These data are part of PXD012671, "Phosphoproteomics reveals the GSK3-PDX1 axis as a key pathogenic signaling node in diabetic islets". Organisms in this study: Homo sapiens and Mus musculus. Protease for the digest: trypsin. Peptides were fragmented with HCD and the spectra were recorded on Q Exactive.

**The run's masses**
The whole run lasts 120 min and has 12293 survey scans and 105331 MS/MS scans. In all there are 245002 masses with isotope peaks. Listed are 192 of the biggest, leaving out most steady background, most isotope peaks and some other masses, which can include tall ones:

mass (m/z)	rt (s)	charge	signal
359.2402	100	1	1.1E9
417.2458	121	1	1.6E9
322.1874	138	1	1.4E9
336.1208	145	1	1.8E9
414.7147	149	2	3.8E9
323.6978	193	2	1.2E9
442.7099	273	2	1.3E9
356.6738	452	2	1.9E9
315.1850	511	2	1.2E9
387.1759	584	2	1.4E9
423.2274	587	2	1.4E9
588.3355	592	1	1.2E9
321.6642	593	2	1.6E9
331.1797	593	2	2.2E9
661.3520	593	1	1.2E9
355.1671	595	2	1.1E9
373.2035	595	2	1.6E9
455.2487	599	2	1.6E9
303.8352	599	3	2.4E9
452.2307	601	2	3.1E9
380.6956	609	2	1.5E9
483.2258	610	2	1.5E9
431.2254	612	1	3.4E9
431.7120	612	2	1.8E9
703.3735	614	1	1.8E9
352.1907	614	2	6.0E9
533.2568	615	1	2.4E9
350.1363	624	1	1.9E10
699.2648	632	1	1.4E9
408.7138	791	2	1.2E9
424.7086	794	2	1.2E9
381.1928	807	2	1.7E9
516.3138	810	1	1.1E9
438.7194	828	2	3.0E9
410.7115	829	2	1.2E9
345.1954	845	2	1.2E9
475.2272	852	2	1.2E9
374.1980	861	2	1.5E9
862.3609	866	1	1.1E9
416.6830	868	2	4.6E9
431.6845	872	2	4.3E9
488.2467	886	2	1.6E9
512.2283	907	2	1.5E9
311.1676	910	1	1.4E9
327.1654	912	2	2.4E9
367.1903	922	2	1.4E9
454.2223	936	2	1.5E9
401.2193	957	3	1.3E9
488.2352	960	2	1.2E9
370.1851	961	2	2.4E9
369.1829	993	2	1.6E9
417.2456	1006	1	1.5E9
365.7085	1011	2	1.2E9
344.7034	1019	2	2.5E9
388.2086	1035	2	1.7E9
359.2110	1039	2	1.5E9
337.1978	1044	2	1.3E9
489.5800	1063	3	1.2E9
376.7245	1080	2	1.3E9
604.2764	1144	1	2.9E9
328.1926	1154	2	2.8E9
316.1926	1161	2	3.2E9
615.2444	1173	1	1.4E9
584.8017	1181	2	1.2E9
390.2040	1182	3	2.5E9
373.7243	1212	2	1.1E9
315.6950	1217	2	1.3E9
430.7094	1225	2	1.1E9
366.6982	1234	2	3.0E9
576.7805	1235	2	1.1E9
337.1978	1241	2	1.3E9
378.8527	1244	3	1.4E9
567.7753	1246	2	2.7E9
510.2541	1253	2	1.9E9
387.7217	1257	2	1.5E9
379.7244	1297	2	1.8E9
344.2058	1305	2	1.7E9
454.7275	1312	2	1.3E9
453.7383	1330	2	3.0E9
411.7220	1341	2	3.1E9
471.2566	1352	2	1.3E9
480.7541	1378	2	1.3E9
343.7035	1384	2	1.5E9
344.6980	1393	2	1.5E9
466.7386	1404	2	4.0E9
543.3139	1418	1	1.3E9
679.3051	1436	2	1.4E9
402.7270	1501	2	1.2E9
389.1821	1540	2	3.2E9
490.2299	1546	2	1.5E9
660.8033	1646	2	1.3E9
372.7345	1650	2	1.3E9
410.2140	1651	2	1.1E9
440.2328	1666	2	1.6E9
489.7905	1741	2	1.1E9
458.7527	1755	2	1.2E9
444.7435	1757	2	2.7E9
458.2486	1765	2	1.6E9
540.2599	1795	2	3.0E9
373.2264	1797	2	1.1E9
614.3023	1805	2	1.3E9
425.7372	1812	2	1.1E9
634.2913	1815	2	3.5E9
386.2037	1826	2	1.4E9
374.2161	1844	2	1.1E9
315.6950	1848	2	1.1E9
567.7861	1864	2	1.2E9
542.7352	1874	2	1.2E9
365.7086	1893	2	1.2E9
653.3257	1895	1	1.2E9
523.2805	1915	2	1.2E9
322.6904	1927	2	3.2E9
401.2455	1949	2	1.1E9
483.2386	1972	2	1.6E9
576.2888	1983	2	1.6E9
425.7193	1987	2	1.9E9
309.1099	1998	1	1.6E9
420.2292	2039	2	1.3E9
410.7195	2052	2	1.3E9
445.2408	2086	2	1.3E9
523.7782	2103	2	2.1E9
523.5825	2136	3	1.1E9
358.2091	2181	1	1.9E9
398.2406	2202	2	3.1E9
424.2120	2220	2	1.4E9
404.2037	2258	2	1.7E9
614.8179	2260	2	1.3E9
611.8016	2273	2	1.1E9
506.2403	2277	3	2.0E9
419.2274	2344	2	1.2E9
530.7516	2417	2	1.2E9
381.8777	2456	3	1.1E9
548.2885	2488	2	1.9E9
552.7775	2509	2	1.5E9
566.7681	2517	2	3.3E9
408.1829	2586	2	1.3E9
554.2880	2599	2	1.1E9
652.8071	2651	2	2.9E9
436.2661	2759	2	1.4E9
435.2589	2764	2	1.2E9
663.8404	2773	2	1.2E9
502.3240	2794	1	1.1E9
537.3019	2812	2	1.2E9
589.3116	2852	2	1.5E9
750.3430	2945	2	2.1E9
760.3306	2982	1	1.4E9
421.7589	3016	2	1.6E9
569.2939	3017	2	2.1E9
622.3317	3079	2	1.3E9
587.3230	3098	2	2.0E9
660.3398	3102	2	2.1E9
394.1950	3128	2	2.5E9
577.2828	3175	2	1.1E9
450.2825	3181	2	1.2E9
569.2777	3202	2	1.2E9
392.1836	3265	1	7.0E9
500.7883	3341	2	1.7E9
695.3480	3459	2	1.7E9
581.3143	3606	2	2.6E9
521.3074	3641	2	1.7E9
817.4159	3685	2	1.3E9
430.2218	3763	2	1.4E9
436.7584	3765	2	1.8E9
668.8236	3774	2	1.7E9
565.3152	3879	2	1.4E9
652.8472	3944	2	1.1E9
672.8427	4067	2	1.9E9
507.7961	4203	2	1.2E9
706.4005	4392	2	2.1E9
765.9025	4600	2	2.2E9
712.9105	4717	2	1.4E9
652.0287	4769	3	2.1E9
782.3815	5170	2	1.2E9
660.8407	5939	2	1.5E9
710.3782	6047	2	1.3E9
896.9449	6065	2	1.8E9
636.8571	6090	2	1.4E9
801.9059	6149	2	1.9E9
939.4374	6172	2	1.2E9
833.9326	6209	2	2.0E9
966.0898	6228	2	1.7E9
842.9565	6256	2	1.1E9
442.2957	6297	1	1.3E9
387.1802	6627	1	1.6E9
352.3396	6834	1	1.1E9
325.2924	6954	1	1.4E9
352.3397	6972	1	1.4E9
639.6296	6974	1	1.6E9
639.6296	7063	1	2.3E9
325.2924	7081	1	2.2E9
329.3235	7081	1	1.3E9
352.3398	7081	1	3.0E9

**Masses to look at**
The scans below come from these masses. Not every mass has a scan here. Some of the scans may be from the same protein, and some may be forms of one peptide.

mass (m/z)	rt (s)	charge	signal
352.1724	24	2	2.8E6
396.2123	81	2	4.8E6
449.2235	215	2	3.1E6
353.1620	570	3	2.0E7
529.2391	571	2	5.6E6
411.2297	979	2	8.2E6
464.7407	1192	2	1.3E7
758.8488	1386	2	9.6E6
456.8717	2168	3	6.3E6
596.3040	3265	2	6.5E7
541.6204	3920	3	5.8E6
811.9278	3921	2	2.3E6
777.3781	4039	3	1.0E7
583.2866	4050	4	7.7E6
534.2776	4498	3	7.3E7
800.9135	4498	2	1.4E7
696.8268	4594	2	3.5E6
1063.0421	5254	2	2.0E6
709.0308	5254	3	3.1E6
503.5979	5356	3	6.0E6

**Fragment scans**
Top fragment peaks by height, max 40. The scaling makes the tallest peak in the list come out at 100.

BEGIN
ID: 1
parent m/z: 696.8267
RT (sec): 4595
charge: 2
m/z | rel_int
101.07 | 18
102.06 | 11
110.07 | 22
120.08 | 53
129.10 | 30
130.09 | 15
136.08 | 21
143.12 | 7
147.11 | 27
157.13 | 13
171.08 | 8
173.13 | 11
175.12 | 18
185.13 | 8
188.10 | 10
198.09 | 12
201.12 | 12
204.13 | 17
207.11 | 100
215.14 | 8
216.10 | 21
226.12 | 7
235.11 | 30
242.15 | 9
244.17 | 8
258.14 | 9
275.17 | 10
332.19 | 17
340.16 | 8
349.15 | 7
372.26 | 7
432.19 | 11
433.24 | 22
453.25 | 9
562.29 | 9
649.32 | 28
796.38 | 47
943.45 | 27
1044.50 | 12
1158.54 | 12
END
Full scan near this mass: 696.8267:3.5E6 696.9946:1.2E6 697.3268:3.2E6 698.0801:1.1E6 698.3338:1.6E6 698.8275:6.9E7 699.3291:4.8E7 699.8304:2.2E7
Shortlist: no peptide assigned

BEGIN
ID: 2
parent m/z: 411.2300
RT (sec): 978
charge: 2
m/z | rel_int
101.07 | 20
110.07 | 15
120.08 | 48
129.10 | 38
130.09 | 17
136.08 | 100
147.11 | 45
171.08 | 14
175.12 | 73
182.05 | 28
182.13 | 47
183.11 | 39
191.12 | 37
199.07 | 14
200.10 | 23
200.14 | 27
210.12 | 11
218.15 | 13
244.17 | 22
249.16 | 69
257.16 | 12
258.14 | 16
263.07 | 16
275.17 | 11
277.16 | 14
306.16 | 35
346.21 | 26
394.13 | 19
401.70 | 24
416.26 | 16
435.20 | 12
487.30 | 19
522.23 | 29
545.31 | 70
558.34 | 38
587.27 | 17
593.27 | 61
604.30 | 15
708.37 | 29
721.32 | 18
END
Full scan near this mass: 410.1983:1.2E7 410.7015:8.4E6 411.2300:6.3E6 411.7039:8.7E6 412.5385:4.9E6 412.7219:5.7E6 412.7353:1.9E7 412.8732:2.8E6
Shortlist:
1. LYAQAQK 0.95
From: Tight junction protein ZO-3 (TJP3, O95049)
Annotated peaks: Q immonium (101.07) | y1-H2O+ (129.10) | y1-NH3+ (130.09) | Y immonium (136.08) | y1+ (147.11) | a2+ (249.16) | y2-H2O+ (257.16) | y2-NH3+ (258.14) | y2+ (275.17) | b2+ (277.16) | y3+ (346.21) | y5+ (545.31) | y6+ (708.37)

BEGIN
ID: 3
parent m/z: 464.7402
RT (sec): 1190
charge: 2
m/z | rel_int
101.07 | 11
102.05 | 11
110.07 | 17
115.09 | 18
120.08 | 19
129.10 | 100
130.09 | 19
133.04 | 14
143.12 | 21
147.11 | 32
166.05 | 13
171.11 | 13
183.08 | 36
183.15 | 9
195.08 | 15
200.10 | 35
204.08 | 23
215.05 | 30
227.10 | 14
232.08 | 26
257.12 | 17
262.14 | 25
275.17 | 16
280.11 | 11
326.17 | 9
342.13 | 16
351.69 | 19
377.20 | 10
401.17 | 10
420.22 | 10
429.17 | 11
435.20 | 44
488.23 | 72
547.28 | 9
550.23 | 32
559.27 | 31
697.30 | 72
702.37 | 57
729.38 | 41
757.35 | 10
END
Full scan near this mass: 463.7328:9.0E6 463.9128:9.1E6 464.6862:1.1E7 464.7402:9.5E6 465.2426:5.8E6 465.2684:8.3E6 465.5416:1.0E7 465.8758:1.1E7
Shortlist:
1. AQGIAPEDK 0.99
From: Peptidyl-prolyl cis-trans isomerase D (PPID, Q08752)
Annotated peaks: Q immonium (101.07) | E immonium (102.05) | y1-H2O+ (129.10) | y1-NH3+ (130.09) | y1+ (147.11) | b2-NH3+ (183.08) | b2+ (200.10) | b3+ (257.12) | y2+ (262.14) | int PED (342.13) | y8-H2O++ (420.22) | y4+ (488.23) | y5+ (559.27) | y7+ (729.38)

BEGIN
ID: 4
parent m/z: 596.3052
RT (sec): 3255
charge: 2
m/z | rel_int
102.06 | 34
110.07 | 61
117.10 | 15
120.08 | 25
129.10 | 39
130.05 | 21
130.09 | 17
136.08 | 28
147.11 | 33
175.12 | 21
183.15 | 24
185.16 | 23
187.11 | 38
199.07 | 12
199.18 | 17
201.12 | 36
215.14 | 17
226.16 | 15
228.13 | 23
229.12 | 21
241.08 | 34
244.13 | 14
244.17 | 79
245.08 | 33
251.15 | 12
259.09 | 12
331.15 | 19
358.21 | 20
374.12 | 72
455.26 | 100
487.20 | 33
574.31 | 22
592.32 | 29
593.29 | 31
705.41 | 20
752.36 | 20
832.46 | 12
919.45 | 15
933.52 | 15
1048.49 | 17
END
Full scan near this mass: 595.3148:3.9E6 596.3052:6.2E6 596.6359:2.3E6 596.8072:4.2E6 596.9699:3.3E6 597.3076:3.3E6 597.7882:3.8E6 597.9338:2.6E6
Shortlist:
1. EIDEHAPGVPK 0.90
From: Ras-related protein Rab-40B (RAB40B, Q12829)
Annotated peaks: a1+ (102.06) | H immonium (110.07) | y1-H2O+ (129.10) | y1-NH3+ (130.09) | y1+ (147.11) | a2+ (215.14) | y2-H2O+ (226.16) | y2+ (244.17) | b4+ (487.20) | y7+ (705.41)

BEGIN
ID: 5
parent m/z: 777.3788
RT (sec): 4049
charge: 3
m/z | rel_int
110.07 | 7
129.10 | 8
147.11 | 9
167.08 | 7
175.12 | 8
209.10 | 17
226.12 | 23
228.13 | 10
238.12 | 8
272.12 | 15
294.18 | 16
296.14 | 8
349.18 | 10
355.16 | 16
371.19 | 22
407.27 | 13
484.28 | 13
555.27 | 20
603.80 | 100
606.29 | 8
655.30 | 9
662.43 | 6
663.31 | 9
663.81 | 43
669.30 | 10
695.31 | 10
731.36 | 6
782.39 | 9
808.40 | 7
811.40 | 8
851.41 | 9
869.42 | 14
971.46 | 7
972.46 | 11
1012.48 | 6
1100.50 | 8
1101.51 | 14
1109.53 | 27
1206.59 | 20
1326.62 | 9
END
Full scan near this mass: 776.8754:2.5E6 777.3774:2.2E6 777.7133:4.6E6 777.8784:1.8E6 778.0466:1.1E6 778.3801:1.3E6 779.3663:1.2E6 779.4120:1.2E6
Shortlist:
1. AHSLMELSPSAPPGGSPHLDSSR 0.99
From: Stromal interaction molecule 1 (STIM1, Q13586)
Annotated peaks: H immonium (110.07) | y1+ (175.12) | b2+ (209.10) | int SPS (272.12) | b3+ (296.14) | y3+ (349.18) | y11++ (555.27) | y12++ (603.80) | b6+ (669.30) | y15++ (731.36) | b7+ (782.39) | y7+ (811.40) | b8-H2O+ (851.41) | b8+ (869.42) | y10+ (1012.48) | y11+ (1109.53) | y12+ (1206.59)
Likely also present: LNPQEYLTSTAC[Carbamidomethyl]R/2 at m/z 776.88, with b2+ (228.13) | y6+ (695.31) | y7+ (808.40) | y8+ (971.46) | y9+ (1100.50)

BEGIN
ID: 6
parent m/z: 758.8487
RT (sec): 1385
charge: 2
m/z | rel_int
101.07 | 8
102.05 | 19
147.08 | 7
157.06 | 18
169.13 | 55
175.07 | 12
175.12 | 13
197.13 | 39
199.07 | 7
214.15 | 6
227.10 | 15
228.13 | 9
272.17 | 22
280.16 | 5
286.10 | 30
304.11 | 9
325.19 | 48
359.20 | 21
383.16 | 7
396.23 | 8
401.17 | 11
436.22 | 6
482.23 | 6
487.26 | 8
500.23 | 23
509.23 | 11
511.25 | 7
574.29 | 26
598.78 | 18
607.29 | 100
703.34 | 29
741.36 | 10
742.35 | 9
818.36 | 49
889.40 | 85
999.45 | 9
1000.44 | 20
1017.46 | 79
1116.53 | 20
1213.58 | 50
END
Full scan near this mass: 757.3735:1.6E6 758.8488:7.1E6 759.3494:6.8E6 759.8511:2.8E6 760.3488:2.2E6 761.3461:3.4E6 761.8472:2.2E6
Shortlist:
1. SSEPVQADESQSPR 0.99
From: Tight junction protein ZO-3 (TJP3, O95049)
Annotated peaks: Q immonium (101.07) | E immonium (102.05) | a2+ (147.08) | b2-H2O+ (157.06) | int PV-CO (169.13) | b2+ (175.07) | y1+ (175.12) | int PV (197.13) | int EP (227.10) | int VQ (228.13) | y2+ (272.17) | b3-H2O+ (286.10) | b3+ (304.11) | int PVQ (325.19) | y3+ (359.20) | b4-H2O+ (383.16) | int PVQA (396.23) | b4+ (401.17) | b5-H2O+ (482.23) | y4+ (487.26) | b5+ (500.23) | y9++ (509.23) | int PVQAD (511.25) | y5+ (574.29) | y11-NH3++ (598.78) | y11++ (607.29) | y6+ (703.34) | y7+ (818.36) | y8+ (889.40) | y9-H2O+ (999.45) | y9-NH3+ (1000.44) | y9+ (1017.46) | y10+ (1116.53) | y11+ (1213.58)

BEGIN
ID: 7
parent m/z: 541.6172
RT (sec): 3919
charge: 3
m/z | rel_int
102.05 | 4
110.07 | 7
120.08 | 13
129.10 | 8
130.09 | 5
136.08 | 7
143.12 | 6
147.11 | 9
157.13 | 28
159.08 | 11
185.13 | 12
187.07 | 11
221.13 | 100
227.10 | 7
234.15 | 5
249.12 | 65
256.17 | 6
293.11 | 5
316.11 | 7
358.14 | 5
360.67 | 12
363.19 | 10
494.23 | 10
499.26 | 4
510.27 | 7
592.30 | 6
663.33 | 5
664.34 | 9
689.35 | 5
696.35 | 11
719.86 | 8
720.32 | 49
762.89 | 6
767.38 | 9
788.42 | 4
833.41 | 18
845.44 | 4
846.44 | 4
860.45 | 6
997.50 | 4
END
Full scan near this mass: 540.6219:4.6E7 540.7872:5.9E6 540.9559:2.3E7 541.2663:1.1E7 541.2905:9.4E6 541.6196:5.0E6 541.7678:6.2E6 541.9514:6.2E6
Shortlist:
1. ALAALEEHVADENLK 0.90
From: Oxidoreductase-like domain-containing protein 1 (OXLD1, Q5BKU9)
Annotated peaks: E immonium (102.05) | H immonium (110.07) | y1-H2O+ (129.10) | y1-NH3+ (130.09) | y1+ (147.11) | a2+ (157.13) | b2+ (185.13) | b3+ (256.17) | y6+ (689.35) | y13++ (719.86) | y7+ (788.42)
Likely also present: TFLPEMSEK/2 at m/z 541.26, with b2+ (249.12) | y3+ (363.19) | y4+ (494.23) | y6+ (720.32) | y7+ (833.41)

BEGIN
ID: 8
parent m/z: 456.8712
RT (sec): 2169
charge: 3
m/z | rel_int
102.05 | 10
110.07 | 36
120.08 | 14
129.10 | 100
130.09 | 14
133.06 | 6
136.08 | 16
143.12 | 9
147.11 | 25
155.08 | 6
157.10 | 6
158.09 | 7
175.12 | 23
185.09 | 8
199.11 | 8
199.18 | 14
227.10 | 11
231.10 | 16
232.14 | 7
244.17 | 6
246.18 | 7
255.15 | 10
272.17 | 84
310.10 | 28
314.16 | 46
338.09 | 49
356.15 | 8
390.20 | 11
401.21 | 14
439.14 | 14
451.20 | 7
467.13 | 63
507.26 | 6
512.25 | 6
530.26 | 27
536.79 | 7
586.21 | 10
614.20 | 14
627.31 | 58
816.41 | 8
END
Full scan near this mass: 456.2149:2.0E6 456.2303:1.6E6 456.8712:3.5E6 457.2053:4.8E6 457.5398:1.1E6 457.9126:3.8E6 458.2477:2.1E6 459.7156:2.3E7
Shortlist:
1. C[Pyro-carbamidomethyl]GHEFKPEEPR 0.70
From: Serine/threonine-protein kinase 11-interacting protein (STK11IP, Q8N1F8), if the peptide is right
Annotated peaks: E immonium (102.05) | H immonium (110.07) | F immonium (120.08) | y1-NH3+ (158.09) | y1+ (175.12) | int PE-CO (199.11) | int PE (227.10) | y2-NH3+ (255.15) | y2+ (272.17) | a3+ (310.10) | y5++ (314.16) | b3+ (338.09) | int PEE (356.15) | y9+++ (390.20) | y3+ (401.21) | a4+ (439.14) | prec-NH3+++ (451.20) | b4+ (467.13) | y8-H2O++ (507.26) | y4-H2O+ (512.25) | y4+ (530.26) | a5+ (586.21) | b5+ (614.20) | y5+ (627.31)

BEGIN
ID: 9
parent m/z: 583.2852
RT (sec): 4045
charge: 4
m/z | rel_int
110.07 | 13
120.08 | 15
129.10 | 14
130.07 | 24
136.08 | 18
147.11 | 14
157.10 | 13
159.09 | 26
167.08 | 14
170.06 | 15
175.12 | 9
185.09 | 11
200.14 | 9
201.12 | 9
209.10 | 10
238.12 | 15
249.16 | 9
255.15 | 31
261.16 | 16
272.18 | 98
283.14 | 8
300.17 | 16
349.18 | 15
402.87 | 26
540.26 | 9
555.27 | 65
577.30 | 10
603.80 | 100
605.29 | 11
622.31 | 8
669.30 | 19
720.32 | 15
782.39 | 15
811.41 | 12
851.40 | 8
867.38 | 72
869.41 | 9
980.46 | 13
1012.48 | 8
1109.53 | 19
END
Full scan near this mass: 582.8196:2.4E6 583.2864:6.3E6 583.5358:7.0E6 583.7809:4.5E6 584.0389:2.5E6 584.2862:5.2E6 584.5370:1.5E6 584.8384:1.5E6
Same neutral mass as scan 5, at another charge and at about the same time. Recurring here: scan 5's b8+, y1+, y3+, y7+, y10+, y11+, y11++ and y12++.
Shortlist:
1. AHSLMELSPSAPPGGSPHLDSSR 0.99
From: Stromal interaction molecule 1 (STIM1, Q13586)
Annotated peaks: H immonium (110.07) | int SP-CO (157.10) | int SP-H2O (167.08) | y1+ (175.12) | int SP (185.09) | int SL (201.12) | b2+ (209.10) | y3+ (349.18) | y12+++ (402.87) | b5+ (540.26) | y11++ (555.27) | y5+ (577.30) | y12++ (603.80) | b6+ (669.30) | b7+ (782.39) | y7+ (811.41) | b8-H2O+ (851.40) | b8+ (869.41) | y10+ (1012.48) | y11+ (1109.53)

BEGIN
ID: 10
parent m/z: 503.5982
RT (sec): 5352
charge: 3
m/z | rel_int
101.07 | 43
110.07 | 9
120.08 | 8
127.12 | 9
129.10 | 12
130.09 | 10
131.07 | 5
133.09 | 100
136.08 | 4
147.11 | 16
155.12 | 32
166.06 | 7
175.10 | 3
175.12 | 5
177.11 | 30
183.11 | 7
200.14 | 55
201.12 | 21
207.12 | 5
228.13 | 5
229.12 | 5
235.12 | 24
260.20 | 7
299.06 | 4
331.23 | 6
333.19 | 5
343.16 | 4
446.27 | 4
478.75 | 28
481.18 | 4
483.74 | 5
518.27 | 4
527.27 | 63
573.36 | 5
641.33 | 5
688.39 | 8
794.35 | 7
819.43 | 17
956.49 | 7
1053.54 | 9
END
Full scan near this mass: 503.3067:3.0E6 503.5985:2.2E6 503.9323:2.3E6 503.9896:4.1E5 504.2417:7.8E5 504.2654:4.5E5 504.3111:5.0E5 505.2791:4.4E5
Shortlist:
1. [Carbamidomethyl]-AVDIPHMDIEALK 0.70
From: Large ribosomal subunit protein uL1 (RPL10A, P62906), if the peptide is right
Annotated peaks: a1+ (101.07) | H immonium (110.07) | y1-H2O+ (129.10) | y1-NH3+ (130.09) | y1+ (147.11) | a2+ (200.14) | int DI-CO (201.12) | int PH-CO (207.12) | b2+ (228.13) | int DI (229.12) | int PH (235.12) | y2+ (260.20) | y3+ (331.23) | b3+ (343.16) | y8++ (478.75) | int PHMD (481.18) | y9-H2O++ (518.27) | y9++ (527.27) | y5+ (573.36) | y11++ (641.33) | y6+ (688.39) | y7+ (819.43) | y8+ (956.49) | y9+ (1053.54)

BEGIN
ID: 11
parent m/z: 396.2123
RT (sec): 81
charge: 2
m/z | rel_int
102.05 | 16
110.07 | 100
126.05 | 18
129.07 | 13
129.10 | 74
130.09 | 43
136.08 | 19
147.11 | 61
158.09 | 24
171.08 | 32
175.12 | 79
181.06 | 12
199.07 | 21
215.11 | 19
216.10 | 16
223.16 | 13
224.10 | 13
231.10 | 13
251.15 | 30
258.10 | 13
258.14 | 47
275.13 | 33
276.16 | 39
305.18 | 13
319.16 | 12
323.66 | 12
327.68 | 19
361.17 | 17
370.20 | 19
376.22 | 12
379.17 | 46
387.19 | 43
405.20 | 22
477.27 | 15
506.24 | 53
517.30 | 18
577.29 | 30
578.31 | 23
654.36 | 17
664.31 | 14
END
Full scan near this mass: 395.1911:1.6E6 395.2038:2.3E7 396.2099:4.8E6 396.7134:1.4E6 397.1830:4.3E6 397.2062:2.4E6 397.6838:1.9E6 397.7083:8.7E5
Shortlist:
1. HLHEGAK 0.80
From: Apolipoprotein L1 (APOL1, O14791) (or a close relative), if the peptide is right
Annotated peaks: E immonium (102.05) | H immonium (110.07) | y1-H2O+ (129.10) | y1-NH3+ (130.09) | y1+ (147.11) | a2+ (223.16) | b2+ (251.15) | y3-NH3+ (258.14) | y6++ (327.68) | b3-H2O+ (370.20) | y4-NH3+ (387.19) | y6+ (654.36)

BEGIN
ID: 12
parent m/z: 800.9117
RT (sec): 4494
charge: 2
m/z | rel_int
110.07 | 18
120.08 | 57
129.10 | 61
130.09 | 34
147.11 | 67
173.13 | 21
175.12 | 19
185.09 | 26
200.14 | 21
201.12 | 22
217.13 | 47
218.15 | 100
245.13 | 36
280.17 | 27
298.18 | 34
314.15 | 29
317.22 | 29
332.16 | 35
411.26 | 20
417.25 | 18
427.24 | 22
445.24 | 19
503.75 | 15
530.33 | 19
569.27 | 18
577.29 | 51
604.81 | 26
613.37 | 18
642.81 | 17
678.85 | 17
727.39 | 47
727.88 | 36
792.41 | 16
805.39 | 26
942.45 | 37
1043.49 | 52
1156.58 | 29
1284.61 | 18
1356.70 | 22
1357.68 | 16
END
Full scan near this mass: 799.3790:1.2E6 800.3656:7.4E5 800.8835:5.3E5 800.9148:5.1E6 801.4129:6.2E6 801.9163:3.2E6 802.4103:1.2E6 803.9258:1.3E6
Shortlist:
1. FPSLLTHNENMVAK 0.99
From: Large ribosomal subunit protein uL1 (RPL10A, P62906)
Annotated peaks: H immonium (110.07) | F immonium (120.08) | y1-H2O+ (129.10) | y1-NH3+ (130.09) | y1+ (147.11) | int PS (185.09) | y2-H2O+ (200.14) | y2-NH3+ (201.12) | a2+ (217.13) | y2+ (218.15) | b2+ (245.13) | int PSL-H2O (280.17) | int PSL (298.18) | b3-H2O+ (314.15) | y3+ (317.22) | b3+ (332.16) | int PSLL (411.26) | a4+ (417.25) | b4-H2O+ (427.24) | b4+ (445.24) | b10++ (577.29) | b11++ (642.81) | y12++ (678.85) | y7+ (805.39) | y8+ (942.45) | y9+ (1043.49) | y10+ (1156.58) | b11+ (1284.61) | y12+ (1356.70)

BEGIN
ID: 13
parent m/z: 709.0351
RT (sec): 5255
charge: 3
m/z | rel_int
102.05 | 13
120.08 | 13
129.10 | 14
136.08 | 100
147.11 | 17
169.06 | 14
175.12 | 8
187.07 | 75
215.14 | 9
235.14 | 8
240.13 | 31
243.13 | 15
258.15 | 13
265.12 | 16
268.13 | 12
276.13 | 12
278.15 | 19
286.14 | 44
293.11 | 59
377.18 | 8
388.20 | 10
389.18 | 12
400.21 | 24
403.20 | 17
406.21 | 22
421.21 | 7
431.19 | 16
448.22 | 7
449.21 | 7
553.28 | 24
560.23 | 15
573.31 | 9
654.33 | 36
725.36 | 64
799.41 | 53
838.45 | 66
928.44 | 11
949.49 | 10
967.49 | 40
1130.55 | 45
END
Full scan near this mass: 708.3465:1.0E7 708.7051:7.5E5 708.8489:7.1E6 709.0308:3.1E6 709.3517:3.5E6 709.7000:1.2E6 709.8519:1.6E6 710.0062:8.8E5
Shortlist:
1. LELQSLEAAEIEPEAQAQR 0.90
From: Serine/threonine-protein kinase 11-interacting protein (STK11IP, Q8N1F8)
Annotated peaks: E immonium (102.05) | y1+ (175.12) | a2+ (215.14) | b2+ (243.13) | y7++ (400.21) | y5+ (573.31) | y7+ (799.41) | y8+ (928.44)

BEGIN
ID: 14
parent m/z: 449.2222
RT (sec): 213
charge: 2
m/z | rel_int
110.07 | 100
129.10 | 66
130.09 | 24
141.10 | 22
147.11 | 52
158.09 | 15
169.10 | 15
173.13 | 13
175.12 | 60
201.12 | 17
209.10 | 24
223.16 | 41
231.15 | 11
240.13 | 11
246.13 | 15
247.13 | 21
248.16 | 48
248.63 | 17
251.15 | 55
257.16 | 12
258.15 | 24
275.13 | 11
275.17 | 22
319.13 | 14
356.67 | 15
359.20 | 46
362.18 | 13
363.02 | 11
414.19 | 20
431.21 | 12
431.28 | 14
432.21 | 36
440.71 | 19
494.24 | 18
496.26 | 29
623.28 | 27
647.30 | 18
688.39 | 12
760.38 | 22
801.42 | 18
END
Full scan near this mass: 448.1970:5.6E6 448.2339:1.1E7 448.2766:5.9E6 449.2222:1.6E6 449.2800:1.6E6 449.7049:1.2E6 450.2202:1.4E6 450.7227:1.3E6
Shortlist:
1. HLENEQK 0.90
From: Nitric oxide synthase 3 (NOS3, P29474)
Annotated peaks: H immonium (110.07) | y1-H2O+ (129.10) | y1-NH3+ (130.09) | y1+ (147.11) | a2+ (223.16) | b2+ (251.15) | y2-H2O+ (257.16) | y2-NH3+ (258.15) | y2+ (275.17) | b3-H2O+ (362.18) | prec-NH3++ (440.71) | b4+ (494.24) | b5+ (623.28) | y5+ (647.30) | y6+ (760.38)

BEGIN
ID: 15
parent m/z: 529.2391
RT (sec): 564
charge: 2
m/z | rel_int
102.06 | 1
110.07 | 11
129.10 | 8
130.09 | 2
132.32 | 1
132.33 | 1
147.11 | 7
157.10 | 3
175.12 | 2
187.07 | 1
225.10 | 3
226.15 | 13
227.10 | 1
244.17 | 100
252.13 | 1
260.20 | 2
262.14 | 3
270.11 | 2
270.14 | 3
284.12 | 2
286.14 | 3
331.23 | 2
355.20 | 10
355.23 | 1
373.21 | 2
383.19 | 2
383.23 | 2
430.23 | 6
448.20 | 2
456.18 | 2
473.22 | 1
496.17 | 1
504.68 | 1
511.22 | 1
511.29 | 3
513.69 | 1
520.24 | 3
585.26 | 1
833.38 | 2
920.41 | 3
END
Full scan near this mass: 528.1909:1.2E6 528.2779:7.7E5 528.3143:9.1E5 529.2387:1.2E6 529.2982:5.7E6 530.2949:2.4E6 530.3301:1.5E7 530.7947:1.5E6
Shortlist:
1. HSTFHGEDK 0.99
From: Stromal interaction molecule 1 (STIM1, Q13586)
Annotated peaks: E immonium (102.06) | H immonium (110.07) | y1-H2O+ (129.10) | y1-NH3+ (130.09) | y1+ (147.11) | b2+ (225.10) | y2+ (262.14) | y4+ (448.20) | b8++ (456.18) | b4+ (473.22) | prec-H2O++ (520.24) | y5+ (585.26) | y7+ (833.38) | y8+ (920.41)

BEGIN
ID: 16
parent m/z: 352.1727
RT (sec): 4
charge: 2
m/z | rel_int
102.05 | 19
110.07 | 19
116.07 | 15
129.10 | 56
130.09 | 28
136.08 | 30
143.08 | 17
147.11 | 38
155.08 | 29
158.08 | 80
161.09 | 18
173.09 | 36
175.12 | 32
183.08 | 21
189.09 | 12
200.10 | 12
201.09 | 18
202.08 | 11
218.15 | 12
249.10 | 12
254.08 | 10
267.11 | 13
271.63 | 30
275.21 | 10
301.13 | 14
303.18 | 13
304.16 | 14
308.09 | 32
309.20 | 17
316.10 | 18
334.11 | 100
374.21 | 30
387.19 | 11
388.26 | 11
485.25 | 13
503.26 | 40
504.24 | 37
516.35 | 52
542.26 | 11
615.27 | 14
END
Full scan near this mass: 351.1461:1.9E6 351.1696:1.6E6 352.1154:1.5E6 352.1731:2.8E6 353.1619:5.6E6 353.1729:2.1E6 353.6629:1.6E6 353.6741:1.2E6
Shortlist:
1. AEEAGAR 0.90
From: Apolipoprotein L1 (APOL1, O14791) (or a close relative)
Annotated peaks: E immonium (102.05) | a2+ (173.09) | y1+ (175.12) | b2-H2O+ (183.08) | int AGA (200.10) | b2+ (201.09) | y3+ (303.18) | y4+ (374.21) | y5-H2O+ (485.25) | y5+ (503.26) | y6-NH3+ (615.27)

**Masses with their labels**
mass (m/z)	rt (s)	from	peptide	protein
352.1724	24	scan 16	AEEAGAR	APOL1 (or a close relative)
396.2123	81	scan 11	HLHEGAK (uncertain)	APOL1 (or a close relative), if the peptide is right
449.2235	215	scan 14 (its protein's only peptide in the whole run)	HLENEQK	NOS3 (rests on one peptide)
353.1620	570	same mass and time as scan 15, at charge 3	HSTFHGEDK	STIM1
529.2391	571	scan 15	HSTFHGEDK	STIM1
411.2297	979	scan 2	LYAQAQK	TJP3
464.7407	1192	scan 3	AQGIAPEDK	PPID
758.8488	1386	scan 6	SSEPVQADESQSPR	TJP3
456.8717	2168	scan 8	C[Pyro-carbamidomethyl]GHEFKPEEPR (uncertain)	STK11IP, if the peptide is right
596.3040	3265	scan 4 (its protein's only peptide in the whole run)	EIDEHAPGVPK	RAB40B (rests on one peptide)
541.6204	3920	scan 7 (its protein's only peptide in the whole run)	ALAALEEHVADENLK	OXLD1 (rests on one peptide)
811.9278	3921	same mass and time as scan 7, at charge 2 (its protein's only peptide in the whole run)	ALAALEEHVADENLK	OXLD1 (rests on one peptide)
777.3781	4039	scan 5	AHSLMELSPSAPPGGSPHLDSSR	STIM1
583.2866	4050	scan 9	AHSLMELSPSAPPGGSPHLDSSR	STIM1
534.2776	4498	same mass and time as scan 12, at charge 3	FPSLLTHNENMVAK	RPL10A
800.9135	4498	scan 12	FPSLLTHNENMVAK	RPL10A
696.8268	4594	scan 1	unknown	-
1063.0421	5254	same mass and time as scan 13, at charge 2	LELQSLEAAEIEPEAQAQR	STK11IP
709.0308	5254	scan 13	LELQSLEAAEIEPEAQAQR	STK11IP
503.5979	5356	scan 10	[Carbamidomethyl]-AVDIPHMDIEALK (uncertain)	RPL10A, if the peptide is right

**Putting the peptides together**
- Scans 2 and 6: 2 peptides of Tight junction protein ZO-3 (TJP3, O95049). These scans cover residues 724-730 and 845-858 of its 919 residues.
- Scans 5, 9 and 15: 2 peptides of Stromal interaction molecule 1 (STIM1, Q13586). These scans cover residues 105-113 and 593-615 of its 685 residues.